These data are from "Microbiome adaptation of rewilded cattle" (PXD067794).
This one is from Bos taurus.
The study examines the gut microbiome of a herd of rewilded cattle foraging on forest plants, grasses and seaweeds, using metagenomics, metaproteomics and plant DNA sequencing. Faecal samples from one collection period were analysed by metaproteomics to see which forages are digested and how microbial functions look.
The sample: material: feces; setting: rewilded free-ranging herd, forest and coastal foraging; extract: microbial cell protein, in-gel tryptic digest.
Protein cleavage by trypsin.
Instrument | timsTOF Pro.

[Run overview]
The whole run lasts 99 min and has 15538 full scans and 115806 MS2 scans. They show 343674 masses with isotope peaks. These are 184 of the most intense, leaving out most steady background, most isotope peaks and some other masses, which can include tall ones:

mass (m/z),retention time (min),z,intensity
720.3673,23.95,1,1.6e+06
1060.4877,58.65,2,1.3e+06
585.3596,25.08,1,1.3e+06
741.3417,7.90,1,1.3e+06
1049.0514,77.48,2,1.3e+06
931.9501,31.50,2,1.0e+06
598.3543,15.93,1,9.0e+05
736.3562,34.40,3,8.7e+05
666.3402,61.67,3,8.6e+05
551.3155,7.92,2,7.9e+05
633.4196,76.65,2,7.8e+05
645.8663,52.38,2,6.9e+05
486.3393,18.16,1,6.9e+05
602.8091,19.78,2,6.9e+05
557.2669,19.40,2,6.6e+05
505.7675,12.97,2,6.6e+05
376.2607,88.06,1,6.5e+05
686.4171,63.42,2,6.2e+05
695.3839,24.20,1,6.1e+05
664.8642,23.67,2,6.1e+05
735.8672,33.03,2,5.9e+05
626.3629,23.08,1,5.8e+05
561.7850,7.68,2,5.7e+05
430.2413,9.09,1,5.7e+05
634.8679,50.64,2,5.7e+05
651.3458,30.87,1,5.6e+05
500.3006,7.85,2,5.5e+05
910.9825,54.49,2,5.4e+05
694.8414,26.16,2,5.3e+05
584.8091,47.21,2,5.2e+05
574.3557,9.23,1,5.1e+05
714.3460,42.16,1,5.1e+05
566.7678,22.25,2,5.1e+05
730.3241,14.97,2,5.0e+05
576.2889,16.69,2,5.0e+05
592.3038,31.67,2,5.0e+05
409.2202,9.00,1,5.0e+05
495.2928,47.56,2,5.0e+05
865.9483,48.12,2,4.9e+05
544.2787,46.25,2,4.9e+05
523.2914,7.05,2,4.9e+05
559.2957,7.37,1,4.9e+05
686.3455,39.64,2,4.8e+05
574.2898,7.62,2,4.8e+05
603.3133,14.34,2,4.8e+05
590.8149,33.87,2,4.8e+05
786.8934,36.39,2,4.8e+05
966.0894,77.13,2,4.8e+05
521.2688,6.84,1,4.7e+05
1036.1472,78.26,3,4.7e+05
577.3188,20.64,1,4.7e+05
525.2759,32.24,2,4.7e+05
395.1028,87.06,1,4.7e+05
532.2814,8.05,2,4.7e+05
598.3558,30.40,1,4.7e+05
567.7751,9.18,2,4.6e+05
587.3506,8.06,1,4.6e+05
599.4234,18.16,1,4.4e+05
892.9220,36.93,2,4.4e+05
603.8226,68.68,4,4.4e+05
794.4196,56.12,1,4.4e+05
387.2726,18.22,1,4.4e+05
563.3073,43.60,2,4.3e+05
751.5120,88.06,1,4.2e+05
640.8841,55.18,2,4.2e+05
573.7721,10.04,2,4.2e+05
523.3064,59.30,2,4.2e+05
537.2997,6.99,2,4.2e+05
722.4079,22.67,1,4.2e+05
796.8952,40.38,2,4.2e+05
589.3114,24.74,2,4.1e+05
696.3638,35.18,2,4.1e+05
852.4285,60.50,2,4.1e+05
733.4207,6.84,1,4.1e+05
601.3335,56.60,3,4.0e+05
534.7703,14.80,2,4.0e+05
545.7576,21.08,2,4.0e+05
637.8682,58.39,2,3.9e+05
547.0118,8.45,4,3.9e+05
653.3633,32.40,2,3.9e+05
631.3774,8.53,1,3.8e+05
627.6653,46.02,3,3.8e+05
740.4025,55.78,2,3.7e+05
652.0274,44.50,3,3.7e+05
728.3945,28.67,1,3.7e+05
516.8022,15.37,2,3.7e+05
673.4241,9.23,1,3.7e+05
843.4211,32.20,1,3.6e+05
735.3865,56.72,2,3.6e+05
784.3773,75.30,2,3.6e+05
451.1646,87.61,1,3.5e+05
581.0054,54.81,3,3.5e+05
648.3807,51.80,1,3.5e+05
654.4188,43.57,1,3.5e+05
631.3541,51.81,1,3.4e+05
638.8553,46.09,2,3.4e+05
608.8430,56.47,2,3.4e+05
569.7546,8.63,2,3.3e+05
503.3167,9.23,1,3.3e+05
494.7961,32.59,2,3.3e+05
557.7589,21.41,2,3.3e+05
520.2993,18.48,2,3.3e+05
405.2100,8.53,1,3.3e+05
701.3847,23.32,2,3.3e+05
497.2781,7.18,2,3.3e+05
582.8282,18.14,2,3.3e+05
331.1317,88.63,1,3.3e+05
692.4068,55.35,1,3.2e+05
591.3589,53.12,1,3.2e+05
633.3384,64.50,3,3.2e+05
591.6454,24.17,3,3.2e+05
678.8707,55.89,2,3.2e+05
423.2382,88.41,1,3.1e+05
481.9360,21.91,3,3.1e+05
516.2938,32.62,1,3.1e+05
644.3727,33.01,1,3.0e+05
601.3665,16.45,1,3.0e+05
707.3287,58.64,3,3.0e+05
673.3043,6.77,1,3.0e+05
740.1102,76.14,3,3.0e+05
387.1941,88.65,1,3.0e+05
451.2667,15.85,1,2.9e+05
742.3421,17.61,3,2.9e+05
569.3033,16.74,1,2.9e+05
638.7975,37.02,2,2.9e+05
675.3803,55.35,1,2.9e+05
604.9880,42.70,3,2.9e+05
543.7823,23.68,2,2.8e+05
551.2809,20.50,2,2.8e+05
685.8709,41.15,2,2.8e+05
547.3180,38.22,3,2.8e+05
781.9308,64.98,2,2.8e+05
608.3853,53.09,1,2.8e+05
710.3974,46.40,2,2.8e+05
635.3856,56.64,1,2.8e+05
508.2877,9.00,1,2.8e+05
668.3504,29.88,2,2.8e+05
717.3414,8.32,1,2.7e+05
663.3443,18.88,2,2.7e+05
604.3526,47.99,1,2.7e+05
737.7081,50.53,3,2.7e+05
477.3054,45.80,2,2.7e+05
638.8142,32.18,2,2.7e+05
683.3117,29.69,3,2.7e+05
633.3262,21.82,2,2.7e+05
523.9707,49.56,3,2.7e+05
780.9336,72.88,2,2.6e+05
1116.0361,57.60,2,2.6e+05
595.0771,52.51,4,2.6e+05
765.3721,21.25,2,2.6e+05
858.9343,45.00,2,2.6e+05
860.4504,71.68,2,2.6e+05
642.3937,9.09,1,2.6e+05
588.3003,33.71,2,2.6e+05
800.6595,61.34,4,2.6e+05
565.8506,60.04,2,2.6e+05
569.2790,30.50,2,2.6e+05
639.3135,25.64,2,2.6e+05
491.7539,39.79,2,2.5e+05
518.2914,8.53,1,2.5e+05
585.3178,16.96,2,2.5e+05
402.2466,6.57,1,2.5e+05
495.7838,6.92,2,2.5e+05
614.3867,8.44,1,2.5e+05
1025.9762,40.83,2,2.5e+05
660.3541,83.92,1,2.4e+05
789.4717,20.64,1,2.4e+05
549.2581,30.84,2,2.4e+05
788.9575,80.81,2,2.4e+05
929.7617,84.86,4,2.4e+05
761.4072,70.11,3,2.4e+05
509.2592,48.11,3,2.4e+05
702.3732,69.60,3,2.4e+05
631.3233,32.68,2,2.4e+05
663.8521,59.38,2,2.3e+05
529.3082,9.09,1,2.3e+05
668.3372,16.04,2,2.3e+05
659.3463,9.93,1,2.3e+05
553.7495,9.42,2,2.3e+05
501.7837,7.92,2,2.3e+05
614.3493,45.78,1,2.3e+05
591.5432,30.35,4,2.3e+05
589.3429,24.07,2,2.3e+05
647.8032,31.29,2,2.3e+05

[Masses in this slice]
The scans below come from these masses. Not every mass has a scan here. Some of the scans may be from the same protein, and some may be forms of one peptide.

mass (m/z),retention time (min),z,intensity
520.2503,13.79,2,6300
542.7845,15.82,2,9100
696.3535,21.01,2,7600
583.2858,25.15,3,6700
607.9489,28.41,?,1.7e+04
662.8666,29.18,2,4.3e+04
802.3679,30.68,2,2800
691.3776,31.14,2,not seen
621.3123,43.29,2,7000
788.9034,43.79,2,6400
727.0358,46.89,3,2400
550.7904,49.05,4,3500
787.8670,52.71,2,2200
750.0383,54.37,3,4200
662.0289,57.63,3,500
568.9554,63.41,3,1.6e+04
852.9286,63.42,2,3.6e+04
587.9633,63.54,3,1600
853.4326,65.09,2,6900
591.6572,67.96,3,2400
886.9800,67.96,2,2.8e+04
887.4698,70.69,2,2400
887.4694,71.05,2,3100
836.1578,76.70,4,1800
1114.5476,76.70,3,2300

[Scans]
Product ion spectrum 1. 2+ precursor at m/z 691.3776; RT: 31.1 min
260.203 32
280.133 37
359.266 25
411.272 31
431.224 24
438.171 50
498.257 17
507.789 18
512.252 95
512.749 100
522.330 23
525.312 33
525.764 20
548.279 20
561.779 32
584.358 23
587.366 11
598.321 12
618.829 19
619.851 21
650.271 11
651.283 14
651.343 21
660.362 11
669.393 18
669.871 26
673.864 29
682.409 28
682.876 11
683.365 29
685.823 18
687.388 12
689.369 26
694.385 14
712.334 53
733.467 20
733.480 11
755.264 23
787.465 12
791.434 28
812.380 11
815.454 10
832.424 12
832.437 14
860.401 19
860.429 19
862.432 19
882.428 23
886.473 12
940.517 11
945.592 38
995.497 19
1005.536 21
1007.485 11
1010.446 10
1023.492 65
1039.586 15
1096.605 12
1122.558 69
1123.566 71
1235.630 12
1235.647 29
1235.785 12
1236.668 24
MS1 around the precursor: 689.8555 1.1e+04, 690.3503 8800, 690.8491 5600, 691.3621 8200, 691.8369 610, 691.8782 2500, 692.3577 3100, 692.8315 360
Annotation: 359.266 [y3 +VLK], 522.330 [y4 +Y], 945.592 [y8], 860.429 [b7], 1023.492 [b8 +Y], 512.252 [b8(2+)], 1122.558 [b9 +V], 561.779 [b9(2+)], 1235.647 [b10 +L], 280.133 [a2], 832.437 [a7], 995.497 [a8], 512.749 [b8(2+) isotope], 1123.566 [b9 isotope]
Call: (cam)-SYEGRPIYVLK 50%

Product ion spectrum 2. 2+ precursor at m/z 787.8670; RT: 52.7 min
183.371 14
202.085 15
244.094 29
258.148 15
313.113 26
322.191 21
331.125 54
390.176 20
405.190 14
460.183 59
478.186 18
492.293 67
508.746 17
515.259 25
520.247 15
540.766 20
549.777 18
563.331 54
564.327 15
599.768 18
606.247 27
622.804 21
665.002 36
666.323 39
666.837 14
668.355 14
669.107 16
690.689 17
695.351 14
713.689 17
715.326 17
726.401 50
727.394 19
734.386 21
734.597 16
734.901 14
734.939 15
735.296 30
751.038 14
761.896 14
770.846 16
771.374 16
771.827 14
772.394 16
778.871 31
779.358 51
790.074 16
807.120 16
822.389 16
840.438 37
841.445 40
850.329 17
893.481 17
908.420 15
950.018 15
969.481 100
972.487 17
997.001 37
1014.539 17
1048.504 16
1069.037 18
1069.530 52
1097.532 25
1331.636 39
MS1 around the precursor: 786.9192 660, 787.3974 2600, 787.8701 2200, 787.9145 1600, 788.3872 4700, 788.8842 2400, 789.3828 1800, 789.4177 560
Annotation: 322.191 [y2 +FR], 492.293 [y4 +GI], 563.331 [y5 +A], 726.401 [y6 +Y], 840.438 [y7 +N], 969.481 [y8 +E], 1097.532 [y9 +Q], 622.804 [y10(2+) +F], 1331.636 [y11 +S], 666.323 [y11(2+)], 244.094 [b2 +DQ], 331.125 [b3 +S], 478.186 [b4 +F], 606.247 [b5 +Q], 735.296 [b6 +E], 540.766 [y9-NH3(2+)], 313.113 [b3-H2O], 460.183 [b4-H2O], 778.871 [p-H2O(2+)], 779.358 [p-NH3(2+)], 841.445 [y7 isotope]
Call: DQSFQENYAGIFR 99%

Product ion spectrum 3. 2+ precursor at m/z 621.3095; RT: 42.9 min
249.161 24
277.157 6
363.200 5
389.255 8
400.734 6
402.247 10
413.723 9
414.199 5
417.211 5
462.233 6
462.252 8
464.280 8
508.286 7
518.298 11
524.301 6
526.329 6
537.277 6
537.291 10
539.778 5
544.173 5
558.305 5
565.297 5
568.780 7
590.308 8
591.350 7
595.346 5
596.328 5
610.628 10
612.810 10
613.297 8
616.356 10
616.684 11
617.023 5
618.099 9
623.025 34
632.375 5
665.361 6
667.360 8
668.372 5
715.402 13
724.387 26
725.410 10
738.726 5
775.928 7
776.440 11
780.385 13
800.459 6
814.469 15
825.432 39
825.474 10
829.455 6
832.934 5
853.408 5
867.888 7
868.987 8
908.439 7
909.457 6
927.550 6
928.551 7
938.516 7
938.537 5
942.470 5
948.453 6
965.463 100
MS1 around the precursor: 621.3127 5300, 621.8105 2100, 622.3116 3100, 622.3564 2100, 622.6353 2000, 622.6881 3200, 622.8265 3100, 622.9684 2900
Annotation: 389.255 [y3 +TLR], 518.298 [y4 +E], 665.361 [y5 +F], 780.385 [y6 +D], 908.439 [y7 +Q], 965.463 [y8 +G], 539.778 [y9(2+) +L], 277.157 [b2 +YL], 462.233 [b4 +GQ], 948.453 [y8-NH3], 249.161 [a2], 414.199 [int. LGQD]
Call: YLGQDFETLR 99%

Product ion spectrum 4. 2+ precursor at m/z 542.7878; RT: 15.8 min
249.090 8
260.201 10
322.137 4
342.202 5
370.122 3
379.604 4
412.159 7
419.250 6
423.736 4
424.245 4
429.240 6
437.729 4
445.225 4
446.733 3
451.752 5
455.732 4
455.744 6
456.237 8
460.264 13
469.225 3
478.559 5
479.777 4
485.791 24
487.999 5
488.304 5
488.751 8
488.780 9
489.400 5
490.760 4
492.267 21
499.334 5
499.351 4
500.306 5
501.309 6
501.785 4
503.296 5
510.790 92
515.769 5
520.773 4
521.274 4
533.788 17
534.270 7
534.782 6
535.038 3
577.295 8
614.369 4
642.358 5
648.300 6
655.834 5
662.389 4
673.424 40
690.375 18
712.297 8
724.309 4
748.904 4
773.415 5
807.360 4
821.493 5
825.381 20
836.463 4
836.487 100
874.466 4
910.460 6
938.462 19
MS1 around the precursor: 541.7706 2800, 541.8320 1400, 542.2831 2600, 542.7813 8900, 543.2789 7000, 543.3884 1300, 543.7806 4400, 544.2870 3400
Annotation: 260.201 [y2 +IK], 488.304 [y4 +DL], 673.424 [y6 +GK], 836.487 [y7 +Y], 492.267 [y8(2+) +M(ox)], 249.090 [b2 +TM(ox)], 412.159 [b3 +Y], 712.297 [b6 +GKD], 825.381 [b7 +L], 938.462 [b8 +I], 460.264 [y8-CH4SO(2+)], 648.300 [b6-CH4SO], 807.360 [b7-H2O], 874.466 [b8-CH4SO], 510.790 [p-CH4SO(2+)], 533.788 [p-H2O(2+)], 534.270 [p-NH3(2+)], 342.202 [int. DLI]
Call: TM(ox)YGKDLIK 99%

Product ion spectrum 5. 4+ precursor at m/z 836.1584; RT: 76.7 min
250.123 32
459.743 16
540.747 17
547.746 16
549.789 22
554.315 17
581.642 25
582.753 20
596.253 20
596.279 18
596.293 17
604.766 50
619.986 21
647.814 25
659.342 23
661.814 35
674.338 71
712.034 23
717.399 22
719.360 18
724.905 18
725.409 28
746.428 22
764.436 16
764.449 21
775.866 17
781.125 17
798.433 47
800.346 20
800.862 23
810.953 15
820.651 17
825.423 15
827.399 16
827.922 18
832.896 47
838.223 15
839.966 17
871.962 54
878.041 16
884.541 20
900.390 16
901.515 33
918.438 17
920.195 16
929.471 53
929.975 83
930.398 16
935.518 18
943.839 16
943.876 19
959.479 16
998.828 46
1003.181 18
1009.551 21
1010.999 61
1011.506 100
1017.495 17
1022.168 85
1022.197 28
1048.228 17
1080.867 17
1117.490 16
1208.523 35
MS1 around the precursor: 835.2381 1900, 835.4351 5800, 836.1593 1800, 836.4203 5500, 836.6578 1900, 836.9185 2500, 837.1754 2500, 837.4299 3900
Annotation: 554.315 [y10(2+)], 724.905 [y13(2+) +DLL], 798.433 [y14(2+) +M(ox)], 871.962 [y15(2+) +F], 581.642 [y15(3+)], 929.471 [y16(2+) +D], 619.986 [y16(3+)], 1010.999 [y17(2+) +Y], 674.338 [y17(3+)], 712.034 [y18(3+) +I], 1022.168 [y26(3+)], 1208.523 [b10], 604.766 [b10(2+)], 800.346 [b13(2+) +IYD], 839.966 [y15-CH4SO(2+)], 596.253 [b10-NH3(2+)], 250.123 [a2], 725.409 [y13(2+) isotope], 929.975 [y16(2+) isotope], 1011.506 [y17(2+) isotope]
Call: NYATYHTLDEIYDFM(ox)DLLVAEHPQLVSK 90%

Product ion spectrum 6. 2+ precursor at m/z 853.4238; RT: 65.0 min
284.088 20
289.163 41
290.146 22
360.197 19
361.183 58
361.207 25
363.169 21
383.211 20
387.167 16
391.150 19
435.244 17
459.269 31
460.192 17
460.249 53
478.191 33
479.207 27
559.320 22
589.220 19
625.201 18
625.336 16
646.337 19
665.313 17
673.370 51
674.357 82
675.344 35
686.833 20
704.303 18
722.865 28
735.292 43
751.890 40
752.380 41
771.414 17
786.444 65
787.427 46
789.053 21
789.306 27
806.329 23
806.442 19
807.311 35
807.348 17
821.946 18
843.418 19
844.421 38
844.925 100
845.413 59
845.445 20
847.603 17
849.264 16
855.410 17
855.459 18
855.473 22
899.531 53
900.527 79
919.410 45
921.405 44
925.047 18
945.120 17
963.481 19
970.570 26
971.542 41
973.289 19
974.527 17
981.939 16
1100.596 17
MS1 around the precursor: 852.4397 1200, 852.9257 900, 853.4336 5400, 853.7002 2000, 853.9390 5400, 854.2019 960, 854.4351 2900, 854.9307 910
Annotation: 290.146 [y2 +N(deam)R], 361.183 [y3 +A], 460.249 [y4 +V], 559.320 [y5 +V], 787.427 [y7 +ID], 900.527 [y8 +I], 971.542 [y9 +A], 722.865 [y13(2+)], 363.169 [b4], 478.191 [b5 +D], 735.292 [b7 +EQ], 806.329 [b8 +A], 919.410 [b9 +I], 589.220 [b6-H2O], 789.306 [b8-NH3], 844.421 [p-H2O(2+)]
Call: GFGTDEQAIIDVVAN(deam)R 95%

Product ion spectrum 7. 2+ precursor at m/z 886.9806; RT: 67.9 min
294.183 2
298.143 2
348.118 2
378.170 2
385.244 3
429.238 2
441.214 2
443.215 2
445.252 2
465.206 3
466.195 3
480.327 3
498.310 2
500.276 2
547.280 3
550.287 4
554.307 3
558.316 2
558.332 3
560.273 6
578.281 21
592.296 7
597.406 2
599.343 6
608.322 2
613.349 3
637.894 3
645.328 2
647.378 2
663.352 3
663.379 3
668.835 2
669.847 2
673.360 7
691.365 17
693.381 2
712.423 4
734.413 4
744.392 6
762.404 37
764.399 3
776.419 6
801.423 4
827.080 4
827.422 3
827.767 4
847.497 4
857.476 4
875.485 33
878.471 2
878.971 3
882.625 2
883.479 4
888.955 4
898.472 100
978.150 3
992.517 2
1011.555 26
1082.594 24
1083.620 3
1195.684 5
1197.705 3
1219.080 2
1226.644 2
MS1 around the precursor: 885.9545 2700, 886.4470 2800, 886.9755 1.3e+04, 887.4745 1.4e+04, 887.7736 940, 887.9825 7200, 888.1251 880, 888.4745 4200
Annotation: 445.252 [y4], 558.332 [y5 +L], 673.360 [y6 +D], 801.423 [y7 +Q], 898.472 [y8 +P], 1011.555 [y9 +L], 1082.594 [y10 +A], 1195.684 [y11 +L], 378.170 [b3 +VYD], 578.281 [b5 +SL], 691.365 [b6 +L], 762.404 [b7 +A], 875.485 [b8 +L], 560.273 [b5-H2O], 744.392 [b7-H2O], 857.476 [b8-H2O], 550.287 [a5], 734.413 [a7], 847.497 [a8], 878.471 [p-NH3(2+)], 385.244 [int. SLLA], 878.971 [p-NH3(2+) isotope]
Call: VYDSLLALPQDLQAAR 99%

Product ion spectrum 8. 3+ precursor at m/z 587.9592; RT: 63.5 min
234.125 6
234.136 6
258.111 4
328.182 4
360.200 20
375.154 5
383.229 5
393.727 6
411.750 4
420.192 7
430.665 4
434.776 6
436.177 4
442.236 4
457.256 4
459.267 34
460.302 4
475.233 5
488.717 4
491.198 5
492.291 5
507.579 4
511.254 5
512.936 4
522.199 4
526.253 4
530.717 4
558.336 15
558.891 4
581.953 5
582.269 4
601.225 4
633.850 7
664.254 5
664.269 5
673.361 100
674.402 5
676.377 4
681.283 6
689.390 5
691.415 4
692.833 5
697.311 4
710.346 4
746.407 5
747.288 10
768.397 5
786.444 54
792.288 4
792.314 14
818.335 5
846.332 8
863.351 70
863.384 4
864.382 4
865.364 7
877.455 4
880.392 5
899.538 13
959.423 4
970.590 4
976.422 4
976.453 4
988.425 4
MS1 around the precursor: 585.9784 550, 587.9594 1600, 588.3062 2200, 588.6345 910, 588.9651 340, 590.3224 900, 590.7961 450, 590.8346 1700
Annotation: 360.200 [y3 +ANR], 459.267 [y4 +V], 558.336 [y5 +V], 673.361 [y6 +D], 786.444 [y7 +I], 393.727 [y7(2+)], 899.538 [y8 +I], 420.192 [b4], 664.254 [b6 +DE], 792.314 [b7 +Q], 863.351 [b8 +A], 976.422 [b9 +I], 442.236 [y4-NH3], 328.182 [y6-H2O(2+)], 846.332 [b8-NH3], 959.423 [b9-NH3], 234.125 [a2], 581.953 [p-H2O(3+)]
Call: (cam)-GFGTDEQAIIDVVANR 35%

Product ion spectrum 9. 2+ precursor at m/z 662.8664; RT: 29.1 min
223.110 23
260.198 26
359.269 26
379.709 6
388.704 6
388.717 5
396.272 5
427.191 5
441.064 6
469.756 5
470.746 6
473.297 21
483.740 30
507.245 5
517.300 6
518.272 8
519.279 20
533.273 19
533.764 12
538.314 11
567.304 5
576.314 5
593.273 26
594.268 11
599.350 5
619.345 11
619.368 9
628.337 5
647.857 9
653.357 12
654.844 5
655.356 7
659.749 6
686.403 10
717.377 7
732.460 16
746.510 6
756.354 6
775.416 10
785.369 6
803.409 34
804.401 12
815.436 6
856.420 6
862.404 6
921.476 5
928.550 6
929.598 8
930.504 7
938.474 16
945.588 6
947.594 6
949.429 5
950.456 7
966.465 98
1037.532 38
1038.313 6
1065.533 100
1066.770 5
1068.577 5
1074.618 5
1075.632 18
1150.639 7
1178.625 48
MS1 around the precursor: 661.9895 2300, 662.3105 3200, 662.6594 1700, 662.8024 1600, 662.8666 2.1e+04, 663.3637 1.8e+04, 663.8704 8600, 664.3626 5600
Annotation: 260.198 [y2 +LK], 359.269 [y3 +V], 732.460 [y6 +PIY], 945.588 [y8 +GR], 473.297 [y8(2+)], 1074.618 [y9 +E], 619.345 [y10(2+) +Y], 593.273 [b5], 803.409 [b7 +PI], 966.465 [b8 +Y], 483.740 [b8(2+)], 1065.533 [b9 +V], 533.273 [b9(2+)], 1178.625 [b10 +L], 928.550 [y8-NH3], 949.429 [b8-NH3], 223.110 [a2], 775.416 [a7], 938.474 [a8]
Call: SYEGRPIYVLK 99%

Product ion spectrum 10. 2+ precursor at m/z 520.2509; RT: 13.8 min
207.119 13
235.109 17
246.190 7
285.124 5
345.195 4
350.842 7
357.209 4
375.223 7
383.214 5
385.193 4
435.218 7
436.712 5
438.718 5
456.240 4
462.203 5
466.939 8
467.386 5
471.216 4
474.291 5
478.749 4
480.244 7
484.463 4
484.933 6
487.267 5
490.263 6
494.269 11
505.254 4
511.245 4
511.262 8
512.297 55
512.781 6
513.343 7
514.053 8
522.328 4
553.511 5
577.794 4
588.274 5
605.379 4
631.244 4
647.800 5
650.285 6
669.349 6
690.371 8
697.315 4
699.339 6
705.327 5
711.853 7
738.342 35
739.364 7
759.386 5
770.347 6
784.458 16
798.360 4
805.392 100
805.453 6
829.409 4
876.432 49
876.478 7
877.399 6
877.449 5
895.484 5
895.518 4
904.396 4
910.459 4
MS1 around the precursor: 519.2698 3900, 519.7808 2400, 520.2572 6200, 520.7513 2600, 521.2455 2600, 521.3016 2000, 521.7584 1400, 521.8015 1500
Annotation: 375.223 [y3 +EVK], 474.291 [y4 +V], 690.371 [y6 +SE], 805.392 [y7 +N(deam)], 876.432 [y8 +A], 438.718 [y8(2+)], 235.109 [b2 +YA], 357.209 [y3-H2O], 511.245 [p-H2O(2+)]
Call: YAN(deam)SEVEVK 98%

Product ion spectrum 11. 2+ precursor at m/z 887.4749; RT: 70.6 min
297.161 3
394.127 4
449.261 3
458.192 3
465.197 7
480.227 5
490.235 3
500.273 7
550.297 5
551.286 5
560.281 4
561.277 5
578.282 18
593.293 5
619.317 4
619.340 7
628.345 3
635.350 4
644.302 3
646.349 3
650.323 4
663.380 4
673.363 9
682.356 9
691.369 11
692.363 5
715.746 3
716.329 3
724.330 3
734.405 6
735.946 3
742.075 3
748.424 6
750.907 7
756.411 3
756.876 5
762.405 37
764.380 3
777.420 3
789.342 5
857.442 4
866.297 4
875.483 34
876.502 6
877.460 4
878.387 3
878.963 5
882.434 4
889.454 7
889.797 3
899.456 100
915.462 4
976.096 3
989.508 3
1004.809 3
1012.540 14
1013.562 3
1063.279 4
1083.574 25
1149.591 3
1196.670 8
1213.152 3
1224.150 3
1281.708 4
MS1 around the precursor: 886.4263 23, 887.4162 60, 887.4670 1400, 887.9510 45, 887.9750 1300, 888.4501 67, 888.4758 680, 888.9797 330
Compared with scan 7, this peptide measures about 0.99 Da heavier. Shared peaks include that scan's b5, b6, b7, b8 and y6. Moved by the same mass: scan 7's y8 to 899.456, y9 to 1012.540, y10 to 1083.574, y11 to 1196.670.
Annotation: 673.363 [y6], 899.456 [y8 +PQ(deam)], 1012.540 [y9 +L], 1083.574 [y10 +A], 1196.670 [y11 +L], 756.411 [y14(2+) +DSL], 465.197 [b4], 578.282 [b5 +L], 691.369 [b6 +L], 762.405 [b7 +A], 875.483 [b8 +L], 882.434 [y8-NH3], 560.281 [b5-H2O], 734.405 [a7], 878.963 [p-NH3(2+)]
Call: VYDSLLALPQ(deam)DLQAAR 75%; alternatively VYDSLLALPQDLQ(deam)AAR 10%

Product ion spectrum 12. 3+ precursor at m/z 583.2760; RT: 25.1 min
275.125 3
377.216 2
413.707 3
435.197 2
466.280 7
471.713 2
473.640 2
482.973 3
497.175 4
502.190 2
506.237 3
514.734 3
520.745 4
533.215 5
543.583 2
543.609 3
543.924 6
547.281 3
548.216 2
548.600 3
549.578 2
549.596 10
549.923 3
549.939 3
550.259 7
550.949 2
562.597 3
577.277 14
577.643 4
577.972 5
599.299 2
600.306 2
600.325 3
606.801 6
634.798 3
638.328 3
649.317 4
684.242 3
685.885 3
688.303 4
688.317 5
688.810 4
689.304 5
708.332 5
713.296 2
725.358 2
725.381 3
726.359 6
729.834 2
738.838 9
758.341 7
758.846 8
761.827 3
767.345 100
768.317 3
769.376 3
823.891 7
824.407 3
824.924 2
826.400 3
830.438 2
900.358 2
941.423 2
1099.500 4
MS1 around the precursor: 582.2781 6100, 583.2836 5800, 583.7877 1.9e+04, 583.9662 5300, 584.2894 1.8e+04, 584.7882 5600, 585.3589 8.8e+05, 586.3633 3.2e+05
Annotation: 466.280 [y3 +YRK], 638.328 [y5 +GD], 725.358 [y6 +S], 826.400 [y7 +T], 413.707 [y7(2+)], 941.423 [y8 +D], 514.734 [y9(2+) +S], 1099.500 [y10 +A], 550.259 [y10(2+)], 606.801 [y11(2+) +I], 688.317 [y12(2+) +M(diox)], 738.838 [y13(2+) +T], 767.345 [y14(2+) +G], 823.891 [y15(2+) +L], 549.596 [y15(3+)], 649.317 [b6], 708.332 [y6-NH3], 729.834 [y13-H2O(2+)], 758.341 [y14-H2O(2+)], 758.846 [y14-NH3(2+)], 577.277 [p-H2O(3+)], 435.197 [int. DYR]
Call: TLGTM(diox)IASDTSGDYRK 90%

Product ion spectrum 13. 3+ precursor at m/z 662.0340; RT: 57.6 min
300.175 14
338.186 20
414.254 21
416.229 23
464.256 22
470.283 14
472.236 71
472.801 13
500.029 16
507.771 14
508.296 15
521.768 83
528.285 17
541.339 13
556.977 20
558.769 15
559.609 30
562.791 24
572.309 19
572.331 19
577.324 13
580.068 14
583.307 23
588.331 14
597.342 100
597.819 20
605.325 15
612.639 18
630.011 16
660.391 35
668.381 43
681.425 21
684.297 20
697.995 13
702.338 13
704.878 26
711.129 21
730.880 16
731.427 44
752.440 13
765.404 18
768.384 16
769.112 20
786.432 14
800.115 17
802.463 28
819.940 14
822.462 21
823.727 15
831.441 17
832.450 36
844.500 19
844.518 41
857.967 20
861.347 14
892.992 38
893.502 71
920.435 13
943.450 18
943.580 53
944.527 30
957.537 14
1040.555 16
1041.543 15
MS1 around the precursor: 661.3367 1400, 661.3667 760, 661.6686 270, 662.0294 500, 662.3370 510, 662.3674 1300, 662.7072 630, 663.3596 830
Annotation: 597.342 [y5], 668.381 [y6 +A], 831.441 [y7 +Y], 416.229 [y7(2+)], 944.527 [y8 +L], 857.967 [y15(2+)], 572.309 [y15(3+)], 605.325 [y16(3+) +V], 508.296 [b5], 1040.555 [b10], 577.324 [b11(2+) +L], 786.432 [b15(2+)], 464.256 [y8-NH3(2+)]
Call: GLVHTQAGYLLYAALTHR 90%

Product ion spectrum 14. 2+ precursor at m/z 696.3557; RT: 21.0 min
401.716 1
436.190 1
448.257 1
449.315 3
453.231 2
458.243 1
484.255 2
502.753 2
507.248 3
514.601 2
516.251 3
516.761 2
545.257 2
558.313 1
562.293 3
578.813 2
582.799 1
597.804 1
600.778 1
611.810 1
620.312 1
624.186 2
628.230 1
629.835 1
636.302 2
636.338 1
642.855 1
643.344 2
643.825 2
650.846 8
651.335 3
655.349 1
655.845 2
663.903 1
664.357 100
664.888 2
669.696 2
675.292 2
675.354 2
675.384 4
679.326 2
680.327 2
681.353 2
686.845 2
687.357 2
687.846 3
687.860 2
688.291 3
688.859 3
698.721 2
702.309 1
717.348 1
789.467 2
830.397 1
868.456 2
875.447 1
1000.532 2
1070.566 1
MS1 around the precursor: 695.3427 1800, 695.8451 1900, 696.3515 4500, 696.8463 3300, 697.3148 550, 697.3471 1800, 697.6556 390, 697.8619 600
Annotation: 448.257 [y4], 562.293 [y5 +N], 675.384 [y6 +L], 717.348 [b6], 516.251 [b9(2+) +LNS], 545.257 [y5-NH3], 578.813 [y10-NH3(2+)], 507.248 [b9-H2O(2+)], 600.778 [b11-NH3(2+)], 687.357 [p-H2O(2+)], 687.846 [p-NH3(2+)], 687.860 [p-H2O(2+) isotope]
Call: M(ox)ANRDLLNSVSR 90%

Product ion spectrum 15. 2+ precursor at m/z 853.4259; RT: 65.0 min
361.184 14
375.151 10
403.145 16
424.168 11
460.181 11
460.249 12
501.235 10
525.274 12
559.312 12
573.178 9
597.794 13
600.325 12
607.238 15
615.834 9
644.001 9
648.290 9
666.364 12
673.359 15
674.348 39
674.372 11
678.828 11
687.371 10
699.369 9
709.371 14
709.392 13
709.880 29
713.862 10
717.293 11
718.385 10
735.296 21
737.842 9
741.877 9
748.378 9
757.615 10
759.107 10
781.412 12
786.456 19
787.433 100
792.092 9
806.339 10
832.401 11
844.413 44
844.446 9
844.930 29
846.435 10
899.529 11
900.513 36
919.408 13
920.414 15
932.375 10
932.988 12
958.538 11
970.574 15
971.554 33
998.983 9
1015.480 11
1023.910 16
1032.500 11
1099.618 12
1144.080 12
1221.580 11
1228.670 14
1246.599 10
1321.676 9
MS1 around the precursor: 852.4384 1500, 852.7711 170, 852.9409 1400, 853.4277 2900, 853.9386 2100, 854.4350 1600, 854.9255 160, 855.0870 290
The same precursor as scan 6 and at about the same time. The peaks in common include that scan's b7, b8, b9, y3, y4, y7, y8 and y9.
Annotation: 361.184 [y3 +AN(deam)R], 460.249 [y4 +V], 674.348 [y6 +DV], 787.433 [y7 +I], 900.513 [y8 +I], 971.554 [y9 +A], 1099.618 [y10 +Q], 1228.670 [y11 +E], 607.238 [b6], 735.296 [b7 +Q], 806.339 [b8 +A], 919.408 [b9 +I], 1032.500 [b10 +I], 1246.599 [b12 +DV], 713.862 [y13-H2O(2+)], 460.181 [b5-H2O], 717.293 [b7-H2O], 1015.480 [b10-NH3], 844.413 [p-H2O(2+)], 403.145 [int. GTDE], 920.414 [b9 isotope]
Call: GFGTDEQAIIDVVAN(deam)R 95%

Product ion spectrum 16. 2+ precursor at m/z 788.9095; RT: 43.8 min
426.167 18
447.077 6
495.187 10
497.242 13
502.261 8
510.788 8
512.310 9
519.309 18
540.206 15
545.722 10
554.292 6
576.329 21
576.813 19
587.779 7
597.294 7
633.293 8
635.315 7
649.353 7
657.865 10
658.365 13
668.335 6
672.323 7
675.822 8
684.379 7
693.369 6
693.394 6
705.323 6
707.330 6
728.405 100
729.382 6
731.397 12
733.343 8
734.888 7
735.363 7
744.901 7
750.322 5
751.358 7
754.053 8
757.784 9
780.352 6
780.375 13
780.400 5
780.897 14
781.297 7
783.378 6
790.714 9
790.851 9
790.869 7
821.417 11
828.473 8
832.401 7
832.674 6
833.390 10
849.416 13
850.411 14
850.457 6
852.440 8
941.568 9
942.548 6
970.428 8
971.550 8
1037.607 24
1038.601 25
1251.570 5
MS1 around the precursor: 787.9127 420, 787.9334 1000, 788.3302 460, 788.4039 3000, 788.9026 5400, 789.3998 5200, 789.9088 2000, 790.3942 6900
Annotation: 728.405 [y6], 1037.607 [y9 +PLV], 519.309 [y9(2+)], 576.329 [y10(2+) +N], 657.865 [y11(2+) +Y], 731.397 [y12(2+) +F], 426.167 [b3 +DFY], 540.206 [b4 +N], 849.416 [b7 +PLV], 649.353 [y11-NH3(2+)], 821.417 [a7], 780.400 [p-NH3(2+)], 554.292 [int. PEAQK], 658.365 [y11(2+) isotope]
Call: DFYNPLVPEAQKR 90%

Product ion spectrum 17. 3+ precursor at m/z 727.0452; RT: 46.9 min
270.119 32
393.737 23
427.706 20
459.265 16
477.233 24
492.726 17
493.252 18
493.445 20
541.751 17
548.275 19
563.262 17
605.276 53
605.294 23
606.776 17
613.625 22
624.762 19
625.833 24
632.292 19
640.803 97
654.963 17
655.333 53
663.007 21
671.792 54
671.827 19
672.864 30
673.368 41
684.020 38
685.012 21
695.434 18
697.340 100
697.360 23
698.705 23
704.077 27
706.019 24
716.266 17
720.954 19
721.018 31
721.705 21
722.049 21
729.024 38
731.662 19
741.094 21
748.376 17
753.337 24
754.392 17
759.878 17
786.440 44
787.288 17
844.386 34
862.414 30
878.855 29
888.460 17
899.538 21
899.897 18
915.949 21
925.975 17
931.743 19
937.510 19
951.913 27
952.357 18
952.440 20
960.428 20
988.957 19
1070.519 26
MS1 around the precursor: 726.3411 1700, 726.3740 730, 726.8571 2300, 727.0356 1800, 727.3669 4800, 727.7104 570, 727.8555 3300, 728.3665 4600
Annotation: 459.265 [y4], 673.368 [y6 +DV], 786.440 [y7 +I], 899.538 [y8 +I], 952.440 [b9], 605.276 [b11(2+) +EQ], 640.803 [b12(2+) +A], 697.340 [b13(2+) +I], 888.460 [b9-CH4SO], 632.292 [b12-NH3(2+)]
Call: KAM(ox)KGFGTDEQAIIDVVANR 90%

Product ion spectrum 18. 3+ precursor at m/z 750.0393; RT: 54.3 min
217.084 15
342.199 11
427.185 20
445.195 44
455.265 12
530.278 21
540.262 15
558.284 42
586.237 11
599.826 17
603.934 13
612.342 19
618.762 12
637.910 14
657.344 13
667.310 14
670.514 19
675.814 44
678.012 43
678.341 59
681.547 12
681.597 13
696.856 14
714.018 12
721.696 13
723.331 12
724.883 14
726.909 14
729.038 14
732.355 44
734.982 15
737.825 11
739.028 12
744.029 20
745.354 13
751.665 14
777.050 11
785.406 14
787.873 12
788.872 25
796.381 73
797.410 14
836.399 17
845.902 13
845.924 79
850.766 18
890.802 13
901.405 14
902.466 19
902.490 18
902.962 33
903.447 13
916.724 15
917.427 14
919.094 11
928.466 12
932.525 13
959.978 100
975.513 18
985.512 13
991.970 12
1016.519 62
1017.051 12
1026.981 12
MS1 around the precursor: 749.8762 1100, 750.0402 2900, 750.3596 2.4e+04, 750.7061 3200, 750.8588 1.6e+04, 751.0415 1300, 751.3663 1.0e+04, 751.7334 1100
Annotation: 675.814 [y10(2+)], 732.355 [y11(2+) +I], 796.381 [y12(2+) +Q], 845.924 [y13(2+) +V], 902.466 [y14(2+) +L], 959.978 [y15(2+) +D], 1016.519 [y16(2+) +I], 678.012 [y16(3+)], 217.084 [b2 +SE], 445.195 [b4 +ID], 558.284 [b5 +L], 657.344 [b6 +V], 785.406 [b7 +Q], 724.883 [b12(2+)], 667.310 [y10-NH3(2+)], 787.873 [y12-NH3(2+)], 427.185 [b4-H2O], 540.262 [b5-H2O], 744.029 [p-H2O(3+)], 678.341 [y16(3+) isotope], 902.962 [y14(2+) isotope]
Call: SEIDLVQIKQM(ox)FSQM(ox)YQK 90%

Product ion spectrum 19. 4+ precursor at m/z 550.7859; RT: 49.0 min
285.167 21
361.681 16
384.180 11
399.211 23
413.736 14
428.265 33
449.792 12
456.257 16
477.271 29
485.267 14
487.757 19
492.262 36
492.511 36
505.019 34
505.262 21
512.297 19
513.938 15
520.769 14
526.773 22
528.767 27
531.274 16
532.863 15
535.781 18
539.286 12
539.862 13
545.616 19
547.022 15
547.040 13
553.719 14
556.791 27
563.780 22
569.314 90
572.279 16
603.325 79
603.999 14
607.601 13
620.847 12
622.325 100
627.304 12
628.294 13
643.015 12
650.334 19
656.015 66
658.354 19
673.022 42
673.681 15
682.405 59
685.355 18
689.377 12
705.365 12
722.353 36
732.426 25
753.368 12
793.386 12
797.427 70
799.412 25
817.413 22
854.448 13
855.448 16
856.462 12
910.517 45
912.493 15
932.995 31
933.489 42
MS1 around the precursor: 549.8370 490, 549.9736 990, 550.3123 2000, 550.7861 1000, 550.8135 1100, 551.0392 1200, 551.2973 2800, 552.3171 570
Annotation: 399.211 [y3 +HSR], 512.297 [y4 +I], 569.314 [y5 +G], 285.167 [y5(2+)], 682.405 [y6 +L], 797.427 [y7 +D], 910.517 [y8 +I], 556.791 [y9(2+) +W(ox)], 603.325 [y16(3+)], 932.995 [y17(2+) +G], 622.325 [y17(3+)], 656.015 [y18(3+) +T], 492.262 [y18(4+)], 535.781 [b11-H2O(2+)], 492.511 [y18(4+) isotope], 933.489 [y17(2+) isotope]
Call: FSTGGSNRPAIW(ox)IDLGIHSR 65%

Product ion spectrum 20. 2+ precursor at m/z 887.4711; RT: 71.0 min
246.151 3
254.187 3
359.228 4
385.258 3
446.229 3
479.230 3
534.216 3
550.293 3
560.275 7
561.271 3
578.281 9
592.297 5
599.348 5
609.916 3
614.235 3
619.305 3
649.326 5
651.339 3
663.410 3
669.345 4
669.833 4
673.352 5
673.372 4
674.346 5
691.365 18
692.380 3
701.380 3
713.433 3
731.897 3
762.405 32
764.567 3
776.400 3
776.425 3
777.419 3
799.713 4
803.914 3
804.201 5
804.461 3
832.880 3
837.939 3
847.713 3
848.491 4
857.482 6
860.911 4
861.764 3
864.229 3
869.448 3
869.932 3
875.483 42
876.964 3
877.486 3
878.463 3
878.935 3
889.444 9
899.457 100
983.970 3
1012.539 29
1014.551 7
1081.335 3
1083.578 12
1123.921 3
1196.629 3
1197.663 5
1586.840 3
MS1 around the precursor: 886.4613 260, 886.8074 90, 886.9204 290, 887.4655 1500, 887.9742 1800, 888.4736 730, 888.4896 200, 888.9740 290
Compared with scan 7, this peptide measures about 0.98 Da heavier. Recurring here: that scan's b5, b6, b7 and b8. Moved by the same mass: scan 7's y6 to 674.346, y8 to 899.457, y9 to 1012.539, y10 to 1083.578.
Annotation: 674.346 [y6], 899.457 [y8 +PQ], 1012.539 [y9 +L], 1083.578 [y10 +A], 837.939 [y15(2+)], 578.281 [b5], 691.365 [b6 +L], 762.405 [b7 +A], 875.483 [b8 +L], 560.275 [b5-H2O], 673.352 [b6-H2O], 857.482 [b8-H2O], 878.463 [p-H2O(2+)]
Call: VYDSLLALPQDLQ(deam)AAR 85%

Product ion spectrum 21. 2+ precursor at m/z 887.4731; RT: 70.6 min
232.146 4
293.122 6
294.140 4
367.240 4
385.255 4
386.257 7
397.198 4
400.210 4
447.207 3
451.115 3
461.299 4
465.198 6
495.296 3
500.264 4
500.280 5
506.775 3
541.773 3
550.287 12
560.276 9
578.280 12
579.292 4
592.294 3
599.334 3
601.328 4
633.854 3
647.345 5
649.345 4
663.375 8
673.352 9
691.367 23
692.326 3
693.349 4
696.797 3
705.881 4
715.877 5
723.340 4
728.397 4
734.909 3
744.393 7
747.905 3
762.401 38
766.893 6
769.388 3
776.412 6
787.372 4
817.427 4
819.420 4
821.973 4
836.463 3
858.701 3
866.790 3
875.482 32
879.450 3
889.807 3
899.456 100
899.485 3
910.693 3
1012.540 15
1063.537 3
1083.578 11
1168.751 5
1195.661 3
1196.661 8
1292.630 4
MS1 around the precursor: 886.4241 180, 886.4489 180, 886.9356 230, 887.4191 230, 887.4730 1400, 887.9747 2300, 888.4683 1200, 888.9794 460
Annotation: 899.456 [y8], 1012.540 [y9 +L], 506.775 [y9(2+)], 1083.578 [y10 +A], 1196.661 [y11 +L], 465.198 [b4], 578.280 [b5 +L], 691.367 [b6 +L], 762.401 [b7 +A], 875.482 [b8 +L], 560.276 [b5-H2O], 744.393 [b7-H2O], 550.287 [a5], 663.375 [a6]
Call: VYDSLLALPQ(deam)DLQAAR 45%; alternatively VYDSLLALPQDLQ(deam)AAR 40%

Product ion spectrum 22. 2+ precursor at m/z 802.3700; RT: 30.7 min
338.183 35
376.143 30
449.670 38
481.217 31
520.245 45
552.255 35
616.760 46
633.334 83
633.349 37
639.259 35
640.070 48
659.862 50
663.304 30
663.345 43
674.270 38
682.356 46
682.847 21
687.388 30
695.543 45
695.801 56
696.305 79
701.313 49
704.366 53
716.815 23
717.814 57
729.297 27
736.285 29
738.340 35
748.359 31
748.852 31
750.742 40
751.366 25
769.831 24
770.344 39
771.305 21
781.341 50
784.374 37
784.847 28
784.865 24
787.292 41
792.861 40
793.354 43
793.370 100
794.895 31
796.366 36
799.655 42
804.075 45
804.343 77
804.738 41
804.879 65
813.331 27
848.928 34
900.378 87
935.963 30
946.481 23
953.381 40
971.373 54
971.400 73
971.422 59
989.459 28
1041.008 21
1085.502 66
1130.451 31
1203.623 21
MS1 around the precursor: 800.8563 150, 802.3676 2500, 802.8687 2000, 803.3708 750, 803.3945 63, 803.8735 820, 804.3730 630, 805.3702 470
Annotation: 338.183 [y2 +YR], 813.331 [y7], 900.378 [y8 +S], 971.400 [y9 +A], 520.245 [b5], 633.334 [b6 +I], 704.366 [b7 +A], 953.381 [y9-H2O], 989.459 [b10-H2O], 793.354 [p-H2O(2+)]
Call: TLGTM(ox)IASDTSGDYR 90%

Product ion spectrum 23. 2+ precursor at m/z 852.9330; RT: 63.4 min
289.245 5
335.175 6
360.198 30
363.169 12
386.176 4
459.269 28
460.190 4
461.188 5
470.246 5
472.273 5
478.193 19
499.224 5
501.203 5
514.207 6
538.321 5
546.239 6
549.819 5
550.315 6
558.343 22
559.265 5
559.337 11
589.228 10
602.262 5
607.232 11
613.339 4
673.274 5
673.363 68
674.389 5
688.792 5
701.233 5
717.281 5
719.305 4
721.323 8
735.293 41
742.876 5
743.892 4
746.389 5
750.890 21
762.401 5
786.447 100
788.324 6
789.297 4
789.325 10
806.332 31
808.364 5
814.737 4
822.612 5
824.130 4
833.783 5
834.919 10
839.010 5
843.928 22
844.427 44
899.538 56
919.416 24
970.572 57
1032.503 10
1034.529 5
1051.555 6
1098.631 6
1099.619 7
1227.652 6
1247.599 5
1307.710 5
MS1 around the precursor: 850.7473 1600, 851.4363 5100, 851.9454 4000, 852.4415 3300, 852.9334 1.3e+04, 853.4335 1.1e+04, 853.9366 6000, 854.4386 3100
Compared with scan 6, this peptide measures about 0.98 Da lighter. Recurring here: scan 6's b4, b5, b7, b8 and b9. Shifted by that mass: scan 6's y3 to 360.198, y4 to 459.269, y5 to 558.343, y7 to 786.447, y8 to 899.538.
Annotation: 360.198 [y3 +ANR], 459.269 [y4 +V], 558.343 [y5 +V], 673.363 [y6 +D], 786.447 [y7 +I], 899.538 [y8 +I], 970.572 [y9 +A], 1098.631 [y10 +Q], 549.819 [y10(2+)], 750.890 [y14(2+)], 363.169 [b4], 478.193 [b5 +D], 607.232 [b6 +E], 735.293 [b7 +Q], 806.332 [b8 +A], 919.416 [b9 +I], 1032.503 [b10 +I], 460.190 [b5-H2O], 589.228 [b6-H2O], 717.281 [b7-H2O], 788.324 [b8-H2O], 789.297 [b8-NH3], 843.928 [p-H2O(2+)], 844.427 [p-NH3(2+)], 550.315 [y10(2+) isotope]
Call: GFGTDEQAIIDVVANR 99%

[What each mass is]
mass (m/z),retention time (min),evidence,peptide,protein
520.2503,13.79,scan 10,YAN(deam)SEVEVK,CPA1
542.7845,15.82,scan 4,TM(ox)YGKDLIK,ANXA7
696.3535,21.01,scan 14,M(ox)ANRDLLNSVSR,ANXA7
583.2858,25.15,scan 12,TLGTM(diox)IASDTSGDYRK,ANXA7
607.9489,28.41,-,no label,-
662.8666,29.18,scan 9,SYEGRPIYVLK,CPA1
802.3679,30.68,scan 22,TLGTM(ox)IASDTSGDYR,ANXA7
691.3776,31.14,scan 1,(cam)-SYEGRPIYVLK (uncertain),"CPA1, if the peptide is right"
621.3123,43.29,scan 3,YLGQDFETLR,CAPN8
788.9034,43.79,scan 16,DFYNPLVPEAQKR,CLDN3
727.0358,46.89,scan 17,KAM(ox)KGFGTDEQAIIDVVANR,ANXA7
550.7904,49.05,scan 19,FSTGGSNRPAIW(ox)IDLGIHSR (uncertain),"CPA1, if the peptide is right"
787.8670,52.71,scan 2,DQSFQENYAGIFR,CAPN8
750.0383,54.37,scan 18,SEIDLVQIKQM(ox)FSQM(ox)YQK,ANXA7
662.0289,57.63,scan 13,GLVHTQAGYLLYAALTHR,ACSS1
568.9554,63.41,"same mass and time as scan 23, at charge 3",GFGTDEQAIIDVVANR,ANXA7
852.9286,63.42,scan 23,GFGTDEQAIIDVVANR,ANXA7
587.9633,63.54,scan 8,(cam)-GFGTDEQAIIDVVANR (only a guess),"ANXA7, if the peptide is right"
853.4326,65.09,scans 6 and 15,GFGTDEQAIIDVVAN(deam)R,ANXA7
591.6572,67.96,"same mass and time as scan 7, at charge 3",VYDSLLALPQDLQAAR,CLDN3 (or a close relative)
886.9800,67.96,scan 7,VYDSLLALPQDLQAAR,CLDN3 (or a close relative)
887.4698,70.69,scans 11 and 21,VYDSLLALPQ(deam)DLQAAR (site uncertain),CLDN3 (or a close relative)
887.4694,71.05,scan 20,VYDSLLALPQDLQ(deam)AAR,CLDN3 (or a close relative)
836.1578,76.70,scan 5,NYATYHTLDEIYDFM(ox)DLLVAEHPQLVSK,CPA1
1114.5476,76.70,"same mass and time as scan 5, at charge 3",NYATYHTLDEIYDFM(ox)DLLVAEHPQLVSK,CPA1

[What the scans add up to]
- Scans 2 and 3: 2 peptides of Calpain-2 catalytic subunit (CAPN8, A0A3Q1LF63). These scans cover residues 27-36 and 128-140 of its 703 residues.
- Scans 4, 6, 12, 14, 15, 17, 18, 22 and 23: 7 peptides of Annexin A7 (ANXA7, P20072). These scans cover residues 171-190, 204-212, 361-372 and 422-455 of its 463 residues. Scan 8 may belong here too.
- Scans 5, 9 and 10: 3 peptides of Carboxypeptidase A1 (CPA1, P00730). These scans cover residues 118-145, 151-161 and 279-287 of its 419 residues. Scans 1 and 19 may belong here too.
- Scans 7, 11, 16, 20 and 21: 2 peptides of Claudin-3 (CLDN3, Q765N9). These scans cover residues 65-80 and 145-157 of its 219 residues. 1 of the peptides could also come from a close relative.